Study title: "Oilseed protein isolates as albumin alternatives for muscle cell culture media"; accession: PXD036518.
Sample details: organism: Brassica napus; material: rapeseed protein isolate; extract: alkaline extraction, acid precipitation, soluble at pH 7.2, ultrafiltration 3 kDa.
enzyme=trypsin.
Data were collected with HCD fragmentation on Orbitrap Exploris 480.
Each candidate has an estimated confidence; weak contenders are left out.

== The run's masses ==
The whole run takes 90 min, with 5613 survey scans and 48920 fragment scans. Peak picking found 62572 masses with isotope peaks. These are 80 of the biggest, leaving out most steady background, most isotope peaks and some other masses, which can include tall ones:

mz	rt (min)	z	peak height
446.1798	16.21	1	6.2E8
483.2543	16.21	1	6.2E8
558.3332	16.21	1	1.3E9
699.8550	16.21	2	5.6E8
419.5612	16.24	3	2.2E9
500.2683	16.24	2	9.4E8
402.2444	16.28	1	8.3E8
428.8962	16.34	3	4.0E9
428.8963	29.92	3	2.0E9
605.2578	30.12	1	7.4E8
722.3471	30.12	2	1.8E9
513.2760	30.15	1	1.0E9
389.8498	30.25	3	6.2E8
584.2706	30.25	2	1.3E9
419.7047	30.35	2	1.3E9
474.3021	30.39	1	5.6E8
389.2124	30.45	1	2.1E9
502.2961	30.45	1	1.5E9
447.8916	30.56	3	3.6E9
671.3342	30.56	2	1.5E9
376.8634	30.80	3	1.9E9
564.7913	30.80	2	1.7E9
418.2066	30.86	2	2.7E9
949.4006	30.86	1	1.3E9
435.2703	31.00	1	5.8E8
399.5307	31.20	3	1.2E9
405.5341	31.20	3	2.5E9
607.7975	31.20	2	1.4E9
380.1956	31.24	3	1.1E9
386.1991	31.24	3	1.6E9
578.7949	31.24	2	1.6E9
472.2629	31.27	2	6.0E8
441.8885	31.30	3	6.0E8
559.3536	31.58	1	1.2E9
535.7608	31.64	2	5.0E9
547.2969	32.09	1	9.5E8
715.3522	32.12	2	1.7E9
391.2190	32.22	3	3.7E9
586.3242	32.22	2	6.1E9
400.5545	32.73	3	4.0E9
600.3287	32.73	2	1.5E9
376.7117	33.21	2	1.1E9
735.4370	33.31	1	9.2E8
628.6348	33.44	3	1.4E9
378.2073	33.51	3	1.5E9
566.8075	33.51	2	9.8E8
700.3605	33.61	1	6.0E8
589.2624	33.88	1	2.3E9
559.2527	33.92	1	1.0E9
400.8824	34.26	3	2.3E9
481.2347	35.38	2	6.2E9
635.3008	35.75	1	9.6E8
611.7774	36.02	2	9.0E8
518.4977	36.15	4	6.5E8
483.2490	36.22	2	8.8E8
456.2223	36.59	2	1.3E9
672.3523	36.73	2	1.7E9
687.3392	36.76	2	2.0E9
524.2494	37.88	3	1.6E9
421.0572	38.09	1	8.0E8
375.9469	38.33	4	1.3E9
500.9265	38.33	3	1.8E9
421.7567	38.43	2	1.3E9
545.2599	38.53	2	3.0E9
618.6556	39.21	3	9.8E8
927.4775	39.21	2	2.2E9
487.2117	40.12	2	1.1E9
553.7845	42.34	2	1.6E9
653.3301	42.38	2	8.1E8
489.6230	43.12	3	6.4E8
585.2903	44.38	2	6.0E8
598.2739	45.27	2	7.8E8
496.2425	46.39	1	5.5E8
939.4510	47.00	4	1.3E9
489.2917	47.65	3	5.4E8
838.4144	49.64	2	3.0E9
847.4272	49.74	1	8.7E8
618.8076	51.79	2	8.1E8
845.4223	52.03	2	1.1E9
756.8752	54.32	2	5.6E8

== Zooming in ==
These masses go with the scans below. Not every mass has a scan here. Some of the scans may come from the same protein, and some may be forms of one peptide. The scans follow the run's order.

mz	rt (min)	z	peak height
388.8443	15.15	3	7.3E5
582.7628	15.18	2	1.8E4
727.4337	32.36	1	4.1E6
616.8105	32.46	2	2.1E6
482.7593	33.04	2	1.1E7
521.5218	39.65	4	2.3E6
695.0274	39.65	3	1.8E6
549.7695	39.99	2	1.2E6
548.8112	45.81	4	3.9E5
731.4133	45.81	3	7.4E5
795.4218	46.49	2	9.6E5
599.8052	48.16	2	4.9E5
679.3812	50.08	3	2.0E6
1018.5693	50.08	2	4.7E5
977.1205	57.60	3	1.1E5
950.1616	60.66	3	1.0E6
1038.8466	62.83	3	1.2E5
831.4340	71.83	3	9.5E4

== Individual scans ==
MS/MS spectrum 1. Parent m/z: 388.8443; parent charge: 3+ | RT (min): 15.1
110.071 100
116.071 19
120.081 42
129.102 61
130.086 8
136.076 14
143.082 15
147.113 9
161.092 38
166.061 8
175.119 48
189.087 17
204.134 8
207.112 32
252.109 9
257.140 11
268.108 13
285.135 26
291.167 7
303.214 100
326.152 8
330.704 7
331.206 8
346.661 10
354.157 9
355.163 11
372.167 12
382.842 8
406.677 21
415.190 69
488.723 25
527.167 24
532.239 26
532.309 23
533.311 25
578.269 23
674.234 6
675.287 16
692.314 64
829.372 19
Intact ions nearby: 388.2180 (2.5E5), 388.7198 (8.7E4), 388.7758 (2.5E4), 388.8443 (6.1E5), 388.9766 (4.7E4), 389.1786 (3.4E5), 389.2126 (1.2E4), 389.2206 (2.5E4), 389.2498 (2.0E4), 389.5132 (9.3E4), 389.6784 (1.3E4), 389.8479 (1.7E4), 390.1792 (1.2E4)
Suggested sequence: TSFHNC[Carbamidomethyl]DKR, probability 99%
From: BnaA06g38880D protein (BnaA06g38880D, A0A078J0P5)
What each peak is: imm H at 110.071 | imm F at 120.081 | a2 at 161.092 | y1 at 175.119 | b2 at 189.087 | internal HN at 252.109 | internal FH-CO at 257.140 | internal FH at 285.135 | y2 at 303.214 | y7(3+) at 326.152 | y5(2+) at 346.661 | internal SFH-H2O at 354.157 | y8(3+) at 355.163 | internal SFH at 372.167 | precursor-H2O(3+) at 382.842 | y6-NH3(2+) at 406.677 | y6(2+) at 415.190 | y7(2+) at 488.723 | internal HNC[Carbamidomethyl]D at 527.167 | y8(2+) at 532.239 | y4 at 578.269 | y5-NH3 at 675.287 | y5 at 692.314 | y6 at 829.372

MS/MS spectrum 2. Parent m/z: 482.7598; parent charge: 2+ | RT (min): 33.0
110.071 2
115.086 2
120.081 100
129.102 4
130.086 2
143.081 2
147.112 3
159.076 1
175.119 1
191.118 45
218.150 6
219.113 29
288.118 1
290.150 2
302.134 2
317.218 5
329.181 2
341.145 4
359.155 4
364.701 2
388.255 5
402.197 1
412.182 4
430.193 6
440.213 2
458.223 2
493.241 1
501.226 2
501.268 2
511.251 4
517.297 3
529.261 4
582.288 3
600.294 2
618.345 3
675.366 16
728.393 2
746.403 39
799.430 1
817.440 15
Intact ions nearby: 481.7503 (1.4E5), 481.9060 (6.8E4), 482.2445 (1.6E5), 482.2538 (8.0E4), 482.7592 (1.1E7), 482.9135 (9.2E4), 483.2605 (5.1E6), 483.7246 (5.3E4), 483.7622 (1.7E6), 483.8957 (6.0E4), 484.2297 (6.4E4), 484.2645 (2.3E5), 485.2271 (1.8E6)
Suggested sequence: FAAGTEAVAK, probability 99%
From: Phosphoglycerate kinase (HID58_073626, A0ABQ7Z820)
What each peak is: internal AA-CO at 115.086 | imm F at 120.081 | y1-H2O at 129.102 | y1-NH3 at 130.086 | internal AA at 143.081 | y1 at 147.112 | internal GT at 159.076 | a2 at 191.118 | y2 at 218.150 | b2 at 219.113 | internal GTE at 288.118 | b3 at 290.150 | internal TEA at 302.134 | y3 at 317.218 | y7-H2O(2+) at 329.181 | internal AGTE at 359.155 | y8-H2O(2+) at 364.701 | y4 at 388.255 | y5 at 517.297 | y6 at 618.345 | y7 at 675.366 | y8-H2O at 728.393 | y8 at 746.403 | y9-H2O at 799.430 | y9 at 817.440

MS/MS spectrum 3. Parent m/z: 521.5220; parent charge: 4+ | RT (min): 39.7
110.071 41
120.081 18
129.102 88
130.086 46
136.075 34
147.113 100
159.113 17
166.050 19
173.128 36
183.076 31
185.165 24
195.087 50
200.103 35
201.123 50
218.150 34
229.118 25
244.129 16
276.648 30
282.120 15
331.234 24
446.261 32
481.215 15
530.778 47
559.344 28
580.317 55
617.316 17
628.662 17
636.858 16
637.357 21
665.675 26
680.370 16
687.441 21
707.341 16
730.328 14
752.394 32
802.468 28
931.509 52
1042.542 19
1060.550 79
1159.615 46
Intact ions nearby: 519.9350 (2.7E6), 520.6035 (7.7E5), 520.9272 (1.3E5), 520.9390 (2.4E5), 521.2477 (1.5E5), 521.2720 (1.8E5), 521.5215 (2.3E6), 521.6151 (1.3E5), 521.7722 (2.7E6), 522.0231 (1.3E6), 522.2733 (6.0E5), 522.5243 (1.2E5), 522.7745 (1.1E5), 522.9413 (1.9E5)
Suggested sequence: AQGHSVGSSLVEEDKLDLAK, probability 99%
From: Phosphoglycerate kinase (HID58_073626, A0ABQ7Z820)
What each peak is: imm H at 110.071 | y1-H2O at 129.102 | y1-NH3 at 130.086 | y1 at 147.113 | b2-NH3 at 183.076 | internal GH at 195.087 | b2 at 200.103 | y2-NH3 at 201.123 | y2 at 218.150 | internal VE at 229.118 | internal DK at 244.129 | internal GHS at 282.120 | y3 at 331.234 | y4 at 446.261 | b5 at 481.215 | y9(2+) at 530.778 | y5 at 559.344 | y10(2+) at 580.317 | y18(3+) at 628.662 | y11(2+) at 636.858 | y11(2+) M+1 at 637.357 | y12(2+) at 680.370 | y6 at 687.441 | y14(2+) at 752.394 | y7 at 802.468 | y8 at 931.509 | y9-H2O at 1042.542 | y9 at 1060.550 | y10 at 1159.615

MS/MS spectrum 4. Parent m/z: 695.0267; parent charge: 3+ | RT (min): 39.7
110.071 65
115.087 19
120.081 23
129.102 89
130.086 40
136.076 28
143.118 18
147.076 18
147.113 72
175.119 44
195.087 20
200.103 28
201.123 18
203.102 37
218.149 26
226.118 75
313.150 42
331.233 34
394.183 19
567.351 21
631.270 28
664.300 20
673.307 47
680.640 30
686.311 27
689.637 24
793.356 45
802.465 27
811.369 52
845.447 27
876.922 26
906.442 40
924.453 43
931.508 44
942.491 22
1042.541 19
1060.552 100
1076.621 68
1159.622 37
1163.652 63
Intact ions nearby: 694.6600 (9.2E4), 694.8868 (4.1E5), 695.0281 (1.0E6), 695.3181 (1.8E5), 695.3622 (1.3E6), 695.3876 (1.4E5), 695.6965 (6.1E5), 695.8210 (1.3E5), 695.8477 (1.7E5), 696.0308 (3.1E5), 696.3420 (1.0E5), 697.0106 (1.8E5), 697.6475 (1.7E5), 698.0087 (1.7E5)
The same neutral mass as scan 3, in a different charge state and at about the same time. The peaks in common include scan 3's b2, y1, y2, y3, y7, y8, y9 and y10.
Suggested sequence: AQGHSVGSSLVEEDKLDLAK, probability 99%
From: Phosphoglycerate kinase (HID58_073626, A0ABQ7Z820)
What each peak is: imm H at 110.071 | y1-H2O at 129.102 | y1-NH3 at 130.086 | y1 at 147.113 | internal GH at 195.087 | b2 at 200.103 | y2-NH3 at 201.123 | y2 at 218.149 | y3 at 331.233 | b4 at 394.183 | b9-H2O at 793.356 | y7 at 802.465 | b9 at 811.369 | y16(2+) at 845.447 | b17(2+) at 876.922 | b10-H2O at 906.442 | b10 at 924.453 | y8 at 931.508 | y18(2+) at 942.491 | y9-H2O at 1042.541 | y9 at 1060.552 | y10 at 1159.622

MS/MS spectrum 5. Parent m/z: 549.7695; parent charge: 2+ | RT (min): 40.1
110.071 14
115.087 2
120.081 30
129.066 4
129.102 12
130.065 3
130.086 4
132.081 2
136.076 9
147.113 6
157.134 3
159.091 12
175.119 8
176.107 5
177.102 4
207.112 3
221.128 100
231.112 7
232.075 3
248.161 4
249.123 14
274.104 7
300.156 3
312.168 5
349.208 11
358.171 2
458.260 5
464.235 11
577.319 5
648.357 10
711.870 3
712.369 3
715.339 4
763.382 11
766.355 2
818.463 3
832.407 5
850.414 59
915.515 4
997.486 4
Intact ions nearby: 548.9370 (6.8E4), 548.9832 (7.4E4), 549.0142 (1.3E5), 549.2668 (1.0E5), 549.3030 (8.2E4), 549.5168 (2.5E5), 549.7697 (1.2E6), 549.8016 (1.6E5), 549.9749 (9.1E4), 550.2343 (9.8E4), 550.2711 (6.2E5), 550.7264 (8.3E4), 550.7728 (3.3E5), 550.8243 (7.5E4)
Suggested sequence: TFSDALDTTK, probability 99%
From: a variant or close relative of Phosphoglycerate kinase (HID58_073626, A0ABQ7Z820)
What each peak is: imm F at 120.081 | y1-H2O at 129.102 | y1-NH3 at 130.086 | y1 at 147.113 | a2 at 221.128 | b2-H2O at 231.112 | y2 at 248.161 | b2 at 249.123 | internal SDA at 274.104 | internal DAL at 300.156 | y3 at 349.208 | y4 at 464.235 | y5 at 577.319 | y6 at 648.357 | y7 at 763.382 | y8-H2O at 832.407 | y8 at 850.414 | y9 at 997.486

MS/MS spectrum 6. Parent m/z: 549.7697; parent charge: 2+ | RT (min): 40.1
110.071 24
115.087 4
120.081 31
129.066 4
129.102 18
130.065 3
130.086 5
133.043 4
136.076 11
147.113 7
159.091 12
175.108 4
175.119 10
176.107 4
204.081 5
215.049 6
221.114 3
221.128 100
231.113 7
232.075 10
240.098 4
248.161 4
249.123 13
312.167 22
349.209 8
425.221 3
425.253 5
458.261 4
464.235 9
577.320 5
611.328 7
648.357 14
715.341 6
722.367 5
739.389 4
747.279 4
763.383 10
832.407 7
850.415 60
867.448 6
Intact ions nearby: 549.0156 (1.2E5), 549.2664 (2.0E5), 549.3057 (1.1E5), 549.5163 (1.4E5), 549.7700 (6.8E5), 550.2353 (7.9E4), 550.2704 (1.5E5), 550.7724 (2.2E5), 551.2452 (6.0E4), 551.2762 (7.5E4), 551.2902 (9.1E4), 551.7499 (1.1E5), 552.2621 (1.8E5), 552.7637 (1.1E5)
Same precursor as scan 5 and at about the same time. The peaks in common include that scan's y1, y2, y3, y4, y5, y6, y7 and y8.
Suggested sequence: TFSDALDTTK, probability 99%
From: a variant or close relative of Phosphoglycerate kinase (HID58_073626, A0ABQ7Z820)
What each peak is: imm F at 120.081 | y1-H2O at 129.102 | y1-NH3 at 130.086 | y1 at 147.113 | a2 at 221.128 | b2-H2O at 231.113 | y2 at 248.161 | b2 at 249.123 | y3 at 349.209 | y4 at 464.235 | y5 at 577.320 | y6 at 648.357 | y7 at 763.383 | y8-H2O at 832.407 | y8 at 850.415

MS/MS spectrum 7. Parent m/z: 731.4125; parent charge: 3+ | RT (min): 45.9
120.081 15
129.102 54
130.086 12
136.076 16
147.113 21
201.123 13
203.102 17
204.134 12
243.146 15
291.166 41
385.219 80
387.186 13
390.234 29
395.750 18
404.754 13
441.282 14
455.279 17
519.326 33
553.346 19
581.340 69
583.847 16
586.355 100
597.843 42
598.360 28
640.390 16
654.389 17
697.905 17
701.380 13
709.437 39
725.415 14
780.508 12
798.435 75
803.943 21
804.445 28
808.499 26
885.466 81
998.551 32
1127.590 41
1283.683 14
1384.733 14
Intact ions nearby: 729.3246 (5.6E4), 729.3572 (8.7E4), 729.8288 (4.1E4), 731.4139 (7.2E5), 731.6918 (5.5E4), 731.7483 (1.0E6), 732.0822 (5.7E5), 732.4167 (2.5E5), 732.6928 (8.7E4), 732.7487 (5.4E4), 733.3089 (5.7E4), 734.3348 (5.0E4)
Suggested sequence: RLDPVKVTGVEISPDPVVSGK, probability 99%
From: BnaA06g38880D protein (BnaA06g38880D, A0A078J0P5)
What each peak is: y1-H2O at 129.102 | y1-NH3 at 130.086 | y1 at 147.113 | internal VT at 201.123 | y2 at 204.134 | y3 at 291.166 | b3 at 385.219 | internal TGVE at 387.186 | y4 at 390.234 | b7-H2O(2+) at 395.750 | b7(2+) at 404.754 | b8(2+) at 455.279 | a5 at 553.346 | b5 at 581.340 | y6 at 586.355 | b11(2+) at 597.843 | b12(2+) at 654.389 | b13(2+) at 697.905 | y7 at 701.380 | b6 at 709.437 | precursor-H2O(3+) at 725.415 | a7 at 780.508 | y8 at 798.435 | b15(2+) at 803.943 | b15(2+) M+1 at 804.445 | b7 at 808.499 | y9 at 885.466 | y10 at 998.551 | y11 at 1127.590 | y13 at 1283.683 | y14 at 1384.733

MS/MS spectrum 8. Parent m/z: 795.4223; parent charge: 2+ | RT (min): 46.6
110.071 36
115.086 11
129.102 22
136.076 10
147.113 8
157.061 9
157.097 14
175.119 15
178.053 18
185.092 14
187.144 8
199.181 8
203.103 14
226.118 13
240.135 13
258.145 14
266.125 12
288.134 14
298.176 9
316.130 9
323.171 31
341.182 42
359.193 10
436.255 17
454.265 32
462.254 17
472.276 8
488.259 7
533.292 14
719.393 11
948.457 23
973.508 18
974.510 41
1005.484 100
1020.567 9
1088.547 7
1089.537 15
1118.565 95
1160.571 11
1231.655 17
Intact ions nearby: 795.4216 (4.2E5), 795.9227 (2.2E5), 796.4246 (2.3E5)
Suggested sequence: GVTTIIGGGDSVASVEK, probability 99%
From: a variant or close relative of Phosphoglycerate kinase (HID58_073626, A0ABQ7Z820)
What each peak is: a2 at 129.102 | y1 at 147.113 | b2 at 157.097 | internal TT-H2O at 185.092 | internal TT at 203.103 | b3-H2O at 240.135 | b3 at 258.145 | b4-H2O at 341.182 | b4 at 359.193 | b5-H2O at 454.265 | y4 at 462.254 | b5 at 472.276 | y5 at 533.292 | y7 at 719.393 | y10 at 948.457 | y11 at 1005.484 | y12 at 1118.565 | y13 at 1231.655

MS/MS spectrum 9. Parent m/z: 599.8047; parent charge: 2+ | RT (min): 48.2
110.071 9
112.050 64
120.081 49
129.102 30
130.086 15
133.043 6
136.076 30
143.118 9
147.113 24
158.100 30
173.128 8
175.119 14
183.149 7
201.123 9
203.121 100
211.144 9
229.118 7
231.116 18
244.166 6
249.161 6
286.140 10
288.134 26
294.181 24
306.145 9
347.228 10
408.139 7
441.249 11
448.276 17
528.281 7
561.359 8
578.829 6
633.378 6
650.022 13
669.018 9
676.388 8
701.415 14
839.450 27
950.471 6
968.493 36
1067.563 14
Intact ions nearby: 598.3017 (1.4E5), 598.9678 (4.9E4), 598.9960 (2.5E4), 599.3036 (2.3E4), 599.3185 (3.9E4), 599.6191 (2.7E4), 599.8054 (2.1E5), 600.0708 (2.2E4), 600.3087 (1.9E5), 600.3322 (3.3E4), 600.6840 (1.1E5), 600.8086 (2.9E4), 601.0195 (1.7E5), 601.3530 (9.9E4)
Suggested sequence: MVEYDITSLK, probability 99%
From: Beta-hexosaminidase (DARMORV10_A04P04690.1, A0A817AMB3)
What each peak is: y1-H2O at 129.102 | y1-NH3 at 130.086 | imm Y at 136.076 | y1 at 147.113 | internal SL-CO at 173.128 | internal SL at 201.123 | a2 at 203.121 | internal VE at 229.118 | b2 at 231.116 | y3 at 347.228 | internal EYD at 408.139 | y4 at 448.276 | y5 at 561.359 | y6 at 676.388 | y7 at 839.450 | y8 at 968.493 | y9 at 1067.563

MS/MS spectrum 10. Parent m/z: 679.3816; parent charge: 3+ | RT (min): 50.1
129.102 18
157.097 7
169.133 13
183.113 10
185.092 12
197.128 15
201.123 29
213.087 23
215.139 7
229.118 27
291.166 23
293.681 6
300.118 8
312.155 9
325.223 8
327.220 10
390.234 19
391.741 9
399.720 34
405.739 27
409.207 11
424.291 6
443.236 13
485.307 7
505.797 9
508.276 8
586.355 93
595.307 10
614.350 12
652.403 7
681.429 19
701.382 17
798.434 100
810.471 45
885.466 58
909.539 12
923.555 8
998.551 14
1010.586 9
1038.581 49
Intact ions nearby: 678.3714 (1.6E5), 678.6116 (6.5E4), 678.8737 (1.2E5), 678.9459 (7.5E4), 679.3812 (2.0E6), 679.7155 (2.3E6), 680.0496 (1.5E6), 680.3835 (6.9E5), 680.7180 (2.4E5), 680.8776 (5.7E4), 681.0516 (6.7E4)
Relative to scan 7, this peptide measures about 156.09 Da lighter. Recurring here: scan 7's y3, y4, y6, y7, y8, y9 and y10. Shifted by that mass: that scan's b7 to 652.403 (b6 here).
Suggested sequence: LDPVKVTGVEISPDPVVSGK, probability 99%
From: BnaA06g38880D protein (BnaA06g38880D, A0A078J0P5)
What each peak is: y1-H2O at 129.102 | internal GV at 157.097 | internal PV-CO at 169.133 | internal SP at 185.092 | internal PV at 197.128 | a2 at 201.123 | internal DP at 213.087 | b2 at 229.118 | y3 at 291.166 | y6(2+) at 293.681 | internal SPD at 300.118 | internal DPV at 312.155 | internal PVK at 325.223 | y4 at 390.234 | y8(2+) at 399.720 | b8(2+) at 405.739 | internal PDPV at 409.207 | internal PVKV at 424.291 | y9(2+) at 443.236 | internal PDPVV at 508.276 | y6 at 586.355 | internal PDPVVS at 595.307 | b6 at 652.403 | y7 at 701.382 | y8 at 798.434 | b8 at 810.471 | y9 at 885.466 | b9 at 909.539 | y10 at 998.551 | a10 at 1010.586 | b10 at 1038.581

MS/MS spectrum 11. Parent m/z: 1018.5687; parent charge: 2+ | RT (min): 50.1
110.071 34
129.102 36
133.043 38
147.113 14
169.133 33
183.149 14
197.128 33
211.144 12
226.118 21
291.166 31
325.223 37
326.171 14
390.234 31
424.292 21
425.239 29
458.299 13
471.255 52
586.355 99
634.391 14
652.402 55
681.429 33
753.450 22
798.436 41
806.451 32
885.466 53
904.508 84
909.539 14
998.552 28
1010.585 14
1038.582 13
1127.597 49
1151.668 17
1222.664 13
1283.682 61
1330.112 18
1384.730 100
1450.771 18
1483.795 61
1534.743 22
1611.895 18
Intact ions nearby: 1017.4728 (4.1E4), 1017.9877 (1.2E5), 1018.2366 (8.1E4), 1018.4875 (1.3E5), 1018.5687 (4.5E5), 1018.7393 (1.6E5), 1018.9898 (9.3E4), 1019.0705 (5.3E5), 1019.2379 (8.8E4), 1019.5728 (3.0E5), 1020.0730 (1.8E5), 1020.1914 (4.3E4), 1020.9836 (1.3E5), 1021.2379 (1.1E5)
Same neutral mass as scan 10, at another charge and at about the same time. Recurring here: that scan's b9, b10, y3, y4, y6, y8, y9 and y10.
Suggested sequence: LDPVKVTGVEISPDPVVSGK, probability 99%
From: BnaA06g38880D protein (BnaA06g38880D, A0A078J0P5)
What each peak is: y1-H2O at 129.102 | y1 at 147.113 | internal PV-CO at 169.133 | internal PV at 197.128 | y3 at 291.166 | internal PVK at 325.223 | b3 at 326.171 | y4 at 390.234 | internal PVKV at 424.292 | b4 at 425.239 | y6 at 586.355 | b6-H2O at 634.391 | b6 at 652.402 | b7 at 753.450 | y8 at 798.436 | y16(2+) at 806.451 | y9 at 885.466 | y18(2+) at 904.508 | b9 at 909.539 | y10 at 998.552 | a10 at 1010.585 | b10 at 1038.582 | y11 at 1127.597 | b11 at 1151.668 | y13 at 1283.682 | y14 at 1384.730 | b14 at 1450.771 | y15 at 1483.795 | y16 at 1611.895

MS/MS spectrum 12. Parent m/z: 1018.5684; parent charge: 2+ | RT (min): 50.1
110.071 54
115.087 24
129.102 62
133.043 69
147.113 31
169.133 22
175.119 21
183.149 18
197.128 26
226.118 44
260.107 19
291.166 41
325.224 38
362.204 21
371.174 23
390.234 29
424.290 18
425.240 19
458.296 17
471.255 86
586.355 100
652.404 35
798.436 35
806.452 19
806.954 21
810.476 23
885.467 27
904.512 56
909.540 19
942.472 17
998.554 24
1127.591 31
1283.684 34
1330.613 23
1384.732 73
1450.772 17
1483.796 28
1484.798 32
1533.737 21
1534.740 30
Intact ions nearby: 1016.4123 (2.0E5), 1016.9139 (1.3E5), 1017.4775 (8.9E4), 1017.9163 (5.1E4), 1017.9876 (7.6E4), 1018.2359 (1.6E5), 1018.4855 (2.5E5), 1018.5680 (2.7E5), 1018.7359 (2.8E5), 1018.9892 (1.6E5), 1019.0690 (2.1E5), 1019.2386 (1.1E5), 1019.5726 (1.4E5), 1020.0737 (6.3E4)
The same precursor as scan 11 and at about the same time. Recurring here: that scan's y9, y10, y11, y13, y14, y15, y16(2+) and y18(2+).
Suggested sequence: LDPVKVTGVEISPDPVVSGK, probability 99%
From: BnaA06g38880D protein (BnaA06g38880D, A0A078J0P5)
What each peak is: y1-H2O at 129.102 | y1 at 147.113 | internal PV-CO at 169.133 | internal PV at 197.128 | y3 at 291.166 | internal PVK at 325.224 | y4 at 390.234 | internal PVKV at 424.290 | b4 at 425.240 | y6 at 586.355 | b6 at 652.404 | y8 at 798.436 | y16(2+) at 806.452 | y16(2+) M+1 at 806.954 | b8 at 810.476 | y9 at 885.467 | y18(2+) at 904.512 | b9 at 909.540 | y10 at 998.554 | y11 at 1127.591 | y13 at 1283.684 | y14 at 1384.732 | b14 at 1450.772 | y15 at 1483.796 | y15 M+1 at 1484.798

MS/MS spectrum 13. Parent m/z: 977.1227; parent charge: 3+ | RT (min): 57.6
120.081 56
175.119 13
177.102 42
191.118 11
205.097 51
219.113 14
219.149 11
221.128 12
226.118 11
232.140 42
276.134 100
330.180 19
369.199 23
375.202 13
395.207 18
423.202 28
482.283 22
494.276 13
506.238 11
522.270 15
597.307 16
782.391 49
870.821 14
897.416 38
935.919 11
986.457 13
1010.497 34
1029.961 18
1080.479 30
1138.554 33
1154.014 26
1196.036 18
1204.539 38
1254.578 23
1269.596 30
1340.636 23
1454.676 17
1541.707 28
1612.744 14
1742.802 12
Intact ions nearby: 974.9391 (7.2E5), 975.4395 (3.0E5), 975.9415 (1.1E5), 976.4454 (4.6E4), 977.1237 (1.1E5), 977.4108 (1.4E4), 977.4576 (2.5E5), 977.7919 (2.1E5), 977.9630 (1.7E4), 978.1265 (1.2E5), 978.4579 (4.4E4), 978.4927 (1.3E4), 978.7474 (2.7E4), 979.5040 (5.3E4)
Suggested sequence: GFAFVTFTSTEEASNAMQLDGQDLHGR, probability 99%
From: hypothetical protein (DARMORV10_A07P40070.1, A0A816ZDF8)
What each peak is: imm F at 120.081 | y1 at 175.119 | a2 at 177.102 | internal FA-CO at 191.118 | b2 at 205.097 | internal FA at 219.113 | y2 at 232.140 | b3 at 276.134 | y3 at 369.199 | a4 at 395.207 | b4 at 423.202 | y4 at 482.283 | a5 at 494.276 | b5 at 522.270 | y5 at 597.307 | y7 at 782.391 | y8 at 897.416 | y17(2+) at 935.919 | y9 at 1010.497 | y19(2+) at 1029.961 | y20(2+) at 1080.479 | y10 at 1138.554 | y21(2+) at 1154.014 | y22-NH3(2+) at 1196.036 | y22(2+) at 1204.539 | y11 at 1269.596 | y12 at 1340.636 | y13 at 1454.676 | y14 at 1541.707 | y15 at 1612.744

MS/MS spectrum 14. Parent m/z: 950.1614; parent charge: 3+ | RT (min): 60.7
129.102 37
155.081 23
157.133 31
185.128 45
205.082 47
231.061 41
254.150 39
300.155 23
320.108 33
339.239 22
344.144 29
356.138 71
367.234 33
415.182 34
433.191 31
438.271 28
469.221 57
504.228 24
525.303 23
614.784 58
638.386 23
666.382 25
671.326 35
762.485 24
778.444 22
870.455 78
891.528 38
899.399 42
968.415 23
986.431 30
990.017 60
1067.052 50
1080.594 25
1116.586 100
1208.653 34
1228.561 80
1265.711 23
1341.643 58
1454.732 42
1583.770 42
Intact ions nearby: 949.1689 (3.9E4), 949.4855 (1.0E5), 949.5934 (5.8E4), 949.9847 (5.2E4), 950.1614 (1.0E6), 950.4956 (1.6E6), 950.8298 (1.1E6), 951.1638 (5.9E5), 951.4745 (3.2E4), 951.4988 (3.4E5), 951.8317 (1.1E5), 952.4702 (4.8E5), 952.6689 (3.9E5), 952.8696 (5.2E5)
Suggested sequence: MSHISTGGGASLELLEGKPLPGVLALDDA, probability 99%
From: Phosphoglycerate kinase (HID58_073626, A0ABQ7Z820)
What each peak is: internal PG at 155.081 | internal LA-CO at 157.133 | internal LA at 185.128 | y2 at 205.082 | internal DD at 231.061 | internal PGV at 254.150 | internal LEG at 300.155 | y3 at 320.108 | internal KPL at 339.239 | internal LDD at 344.144 | b3 at 356.138 | internal LPGV at 367.234 | y4-H2O at 415.182 | y4 at 433.191 | internal PGVLA at 438.271 | b4 at 469.221 | y5 at 504.228 | b13(2+) at 614.784 | b14(2+) at 671.326 | y9 at 870.455 | b10 at 899.399 | b11-H2O at 968.415 | b11 at 986.431 | b20(2+) at 990.017 | b22(2+) at 1067.052 | y11 at 1080.594 | b23(2+) at 1116.586 | b25(2+) at 1208.653 | b13 at 1228.561 | y13 at 1265.711 | b14 at 1341.643 | b15 at 1454.732 | b16 at 1583.770

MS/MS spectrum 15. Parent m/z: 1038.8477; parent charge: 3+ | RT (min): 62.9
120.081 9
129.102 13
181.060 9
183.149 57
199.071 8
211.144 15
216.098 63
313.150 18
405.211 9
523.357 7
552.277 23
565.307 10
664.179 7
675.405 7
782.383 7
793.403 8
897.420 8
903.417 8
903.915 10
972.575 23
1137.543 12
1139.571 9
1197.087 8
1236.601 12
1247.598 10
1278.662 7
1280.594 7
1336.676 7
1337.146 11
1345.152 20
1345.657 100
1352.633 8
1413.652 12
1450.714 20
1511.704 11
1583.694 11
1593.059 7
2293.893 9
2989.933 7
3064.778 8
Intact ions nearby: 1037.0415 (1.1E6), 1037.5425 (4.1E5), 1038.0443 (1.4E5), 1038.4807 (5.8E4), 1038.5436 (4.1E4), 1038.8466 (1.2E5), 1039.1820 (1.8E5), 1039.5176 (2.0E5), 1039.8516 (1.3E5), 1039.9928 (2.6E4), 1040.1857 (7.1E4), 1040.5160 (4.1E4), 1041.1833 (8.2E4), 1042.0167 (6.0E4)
Suggested sequence: no confident match

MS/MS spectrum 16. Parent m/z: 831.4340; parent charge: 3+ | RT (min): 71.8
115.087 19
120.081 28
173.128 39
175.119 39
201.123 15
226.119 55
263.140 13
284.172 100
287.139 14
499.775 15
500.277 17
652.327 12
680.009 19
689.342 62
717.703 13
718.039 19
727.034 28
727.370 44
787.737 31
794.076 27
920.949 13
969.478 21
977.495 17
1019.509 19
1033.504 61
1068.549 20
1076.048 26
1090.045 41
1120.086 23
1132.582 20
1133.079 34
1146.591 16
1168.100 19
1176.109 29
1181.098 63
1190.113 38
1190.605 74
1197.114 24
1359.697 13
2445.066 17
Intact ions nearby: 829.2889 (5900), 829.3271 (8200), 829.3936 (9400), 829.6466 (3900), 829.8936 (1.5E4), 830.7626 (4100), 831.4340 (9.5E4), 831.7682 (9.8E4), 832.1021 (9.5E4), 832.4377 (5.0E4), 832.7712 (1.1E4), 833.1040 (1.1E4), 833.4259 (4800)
Suggested sequence: no peptide assigned

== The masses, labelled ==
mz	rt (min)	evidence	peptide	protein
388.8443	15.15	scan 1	TSFHNC[Carbamidomethyl]DKR	BnaA06g38880D protein (A0A078J0P5)
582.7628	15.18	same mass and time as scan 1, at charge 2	TSFHNC[Carbamidomethyl]DKR	BnaA06g38880D protein (A0A078J0P5)
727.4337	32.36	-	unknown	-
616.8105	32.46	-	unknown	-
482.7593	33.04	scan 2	FAAGTEAVAK	Phosphoglycerate kinase (A0ABQ7Z820)
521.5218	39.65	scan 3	AQGHSVGSSLVEEDKLDLAK	Phosphoglycerate kinase (A0ABQ7Z820)
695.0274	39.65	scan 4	AQGHSVGSSLVEEDKLDLAK	Phosphoglycerate kinase (A0ABQ7Z820)
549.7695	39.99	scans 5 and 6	TFSDALDTTK	a variant or close relative of Phosphoglycerate kinase (A0ABQ7Z820)
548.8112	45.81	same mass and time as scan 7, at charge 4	RLDPVKVTGVEISPDPVVSGK	BnaA06g38880D protein (A0A078J0P5)
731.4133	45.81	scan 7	RLDPVKVTGVEISPDPVVSGK	BnaA06g38880D protein (A0A078J0P5)
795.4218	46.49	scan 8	GVTTIIGGGDSVASVEK	a variant or close relative of Phosphoglycerate kinase (A0ABQ7Z820)
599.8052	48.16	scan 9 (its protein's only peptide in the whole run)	MVEYDITSLK	Beta-hexosaminidase (A0A817AMB3) (rests on one peptide)
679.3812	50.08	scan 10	LDPVKVTGVEISPDPVVSGK	BnaA06g38880D protein (A0A078J0P5)
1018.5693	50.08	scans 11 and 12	LDPVKVTGVEISPDPVVSGK	BnaA06g38880D protein (A0A078J0P5)
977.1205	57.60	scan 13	GFAFVTFTSTEEASNAMQLDGQDLHGR	hypothetical protein (A0A816ZDF8)
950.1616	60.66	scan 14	MSHISTGGGASLELLEGKPLPGVLALDDA	Phosphoglycerate kinase (A0ABQ7Z820)
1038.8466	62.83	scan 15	unknown	-
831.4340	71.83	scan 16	unknown	-

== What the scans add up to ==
- Scans 1, 7, 10, 11 and 12: 3 peptides of BnaA06g38880D protein (BnaA06g38880D, A0A078J0P5). These scans cover residues 25-53 of its 152 residues.
- Scans 2, 3, 4, 5, 6, 8 and 14: 5 peptides of Phosphoglycerate kinase (HID58_073626, A0ABQ7Z820) or of its close relatives.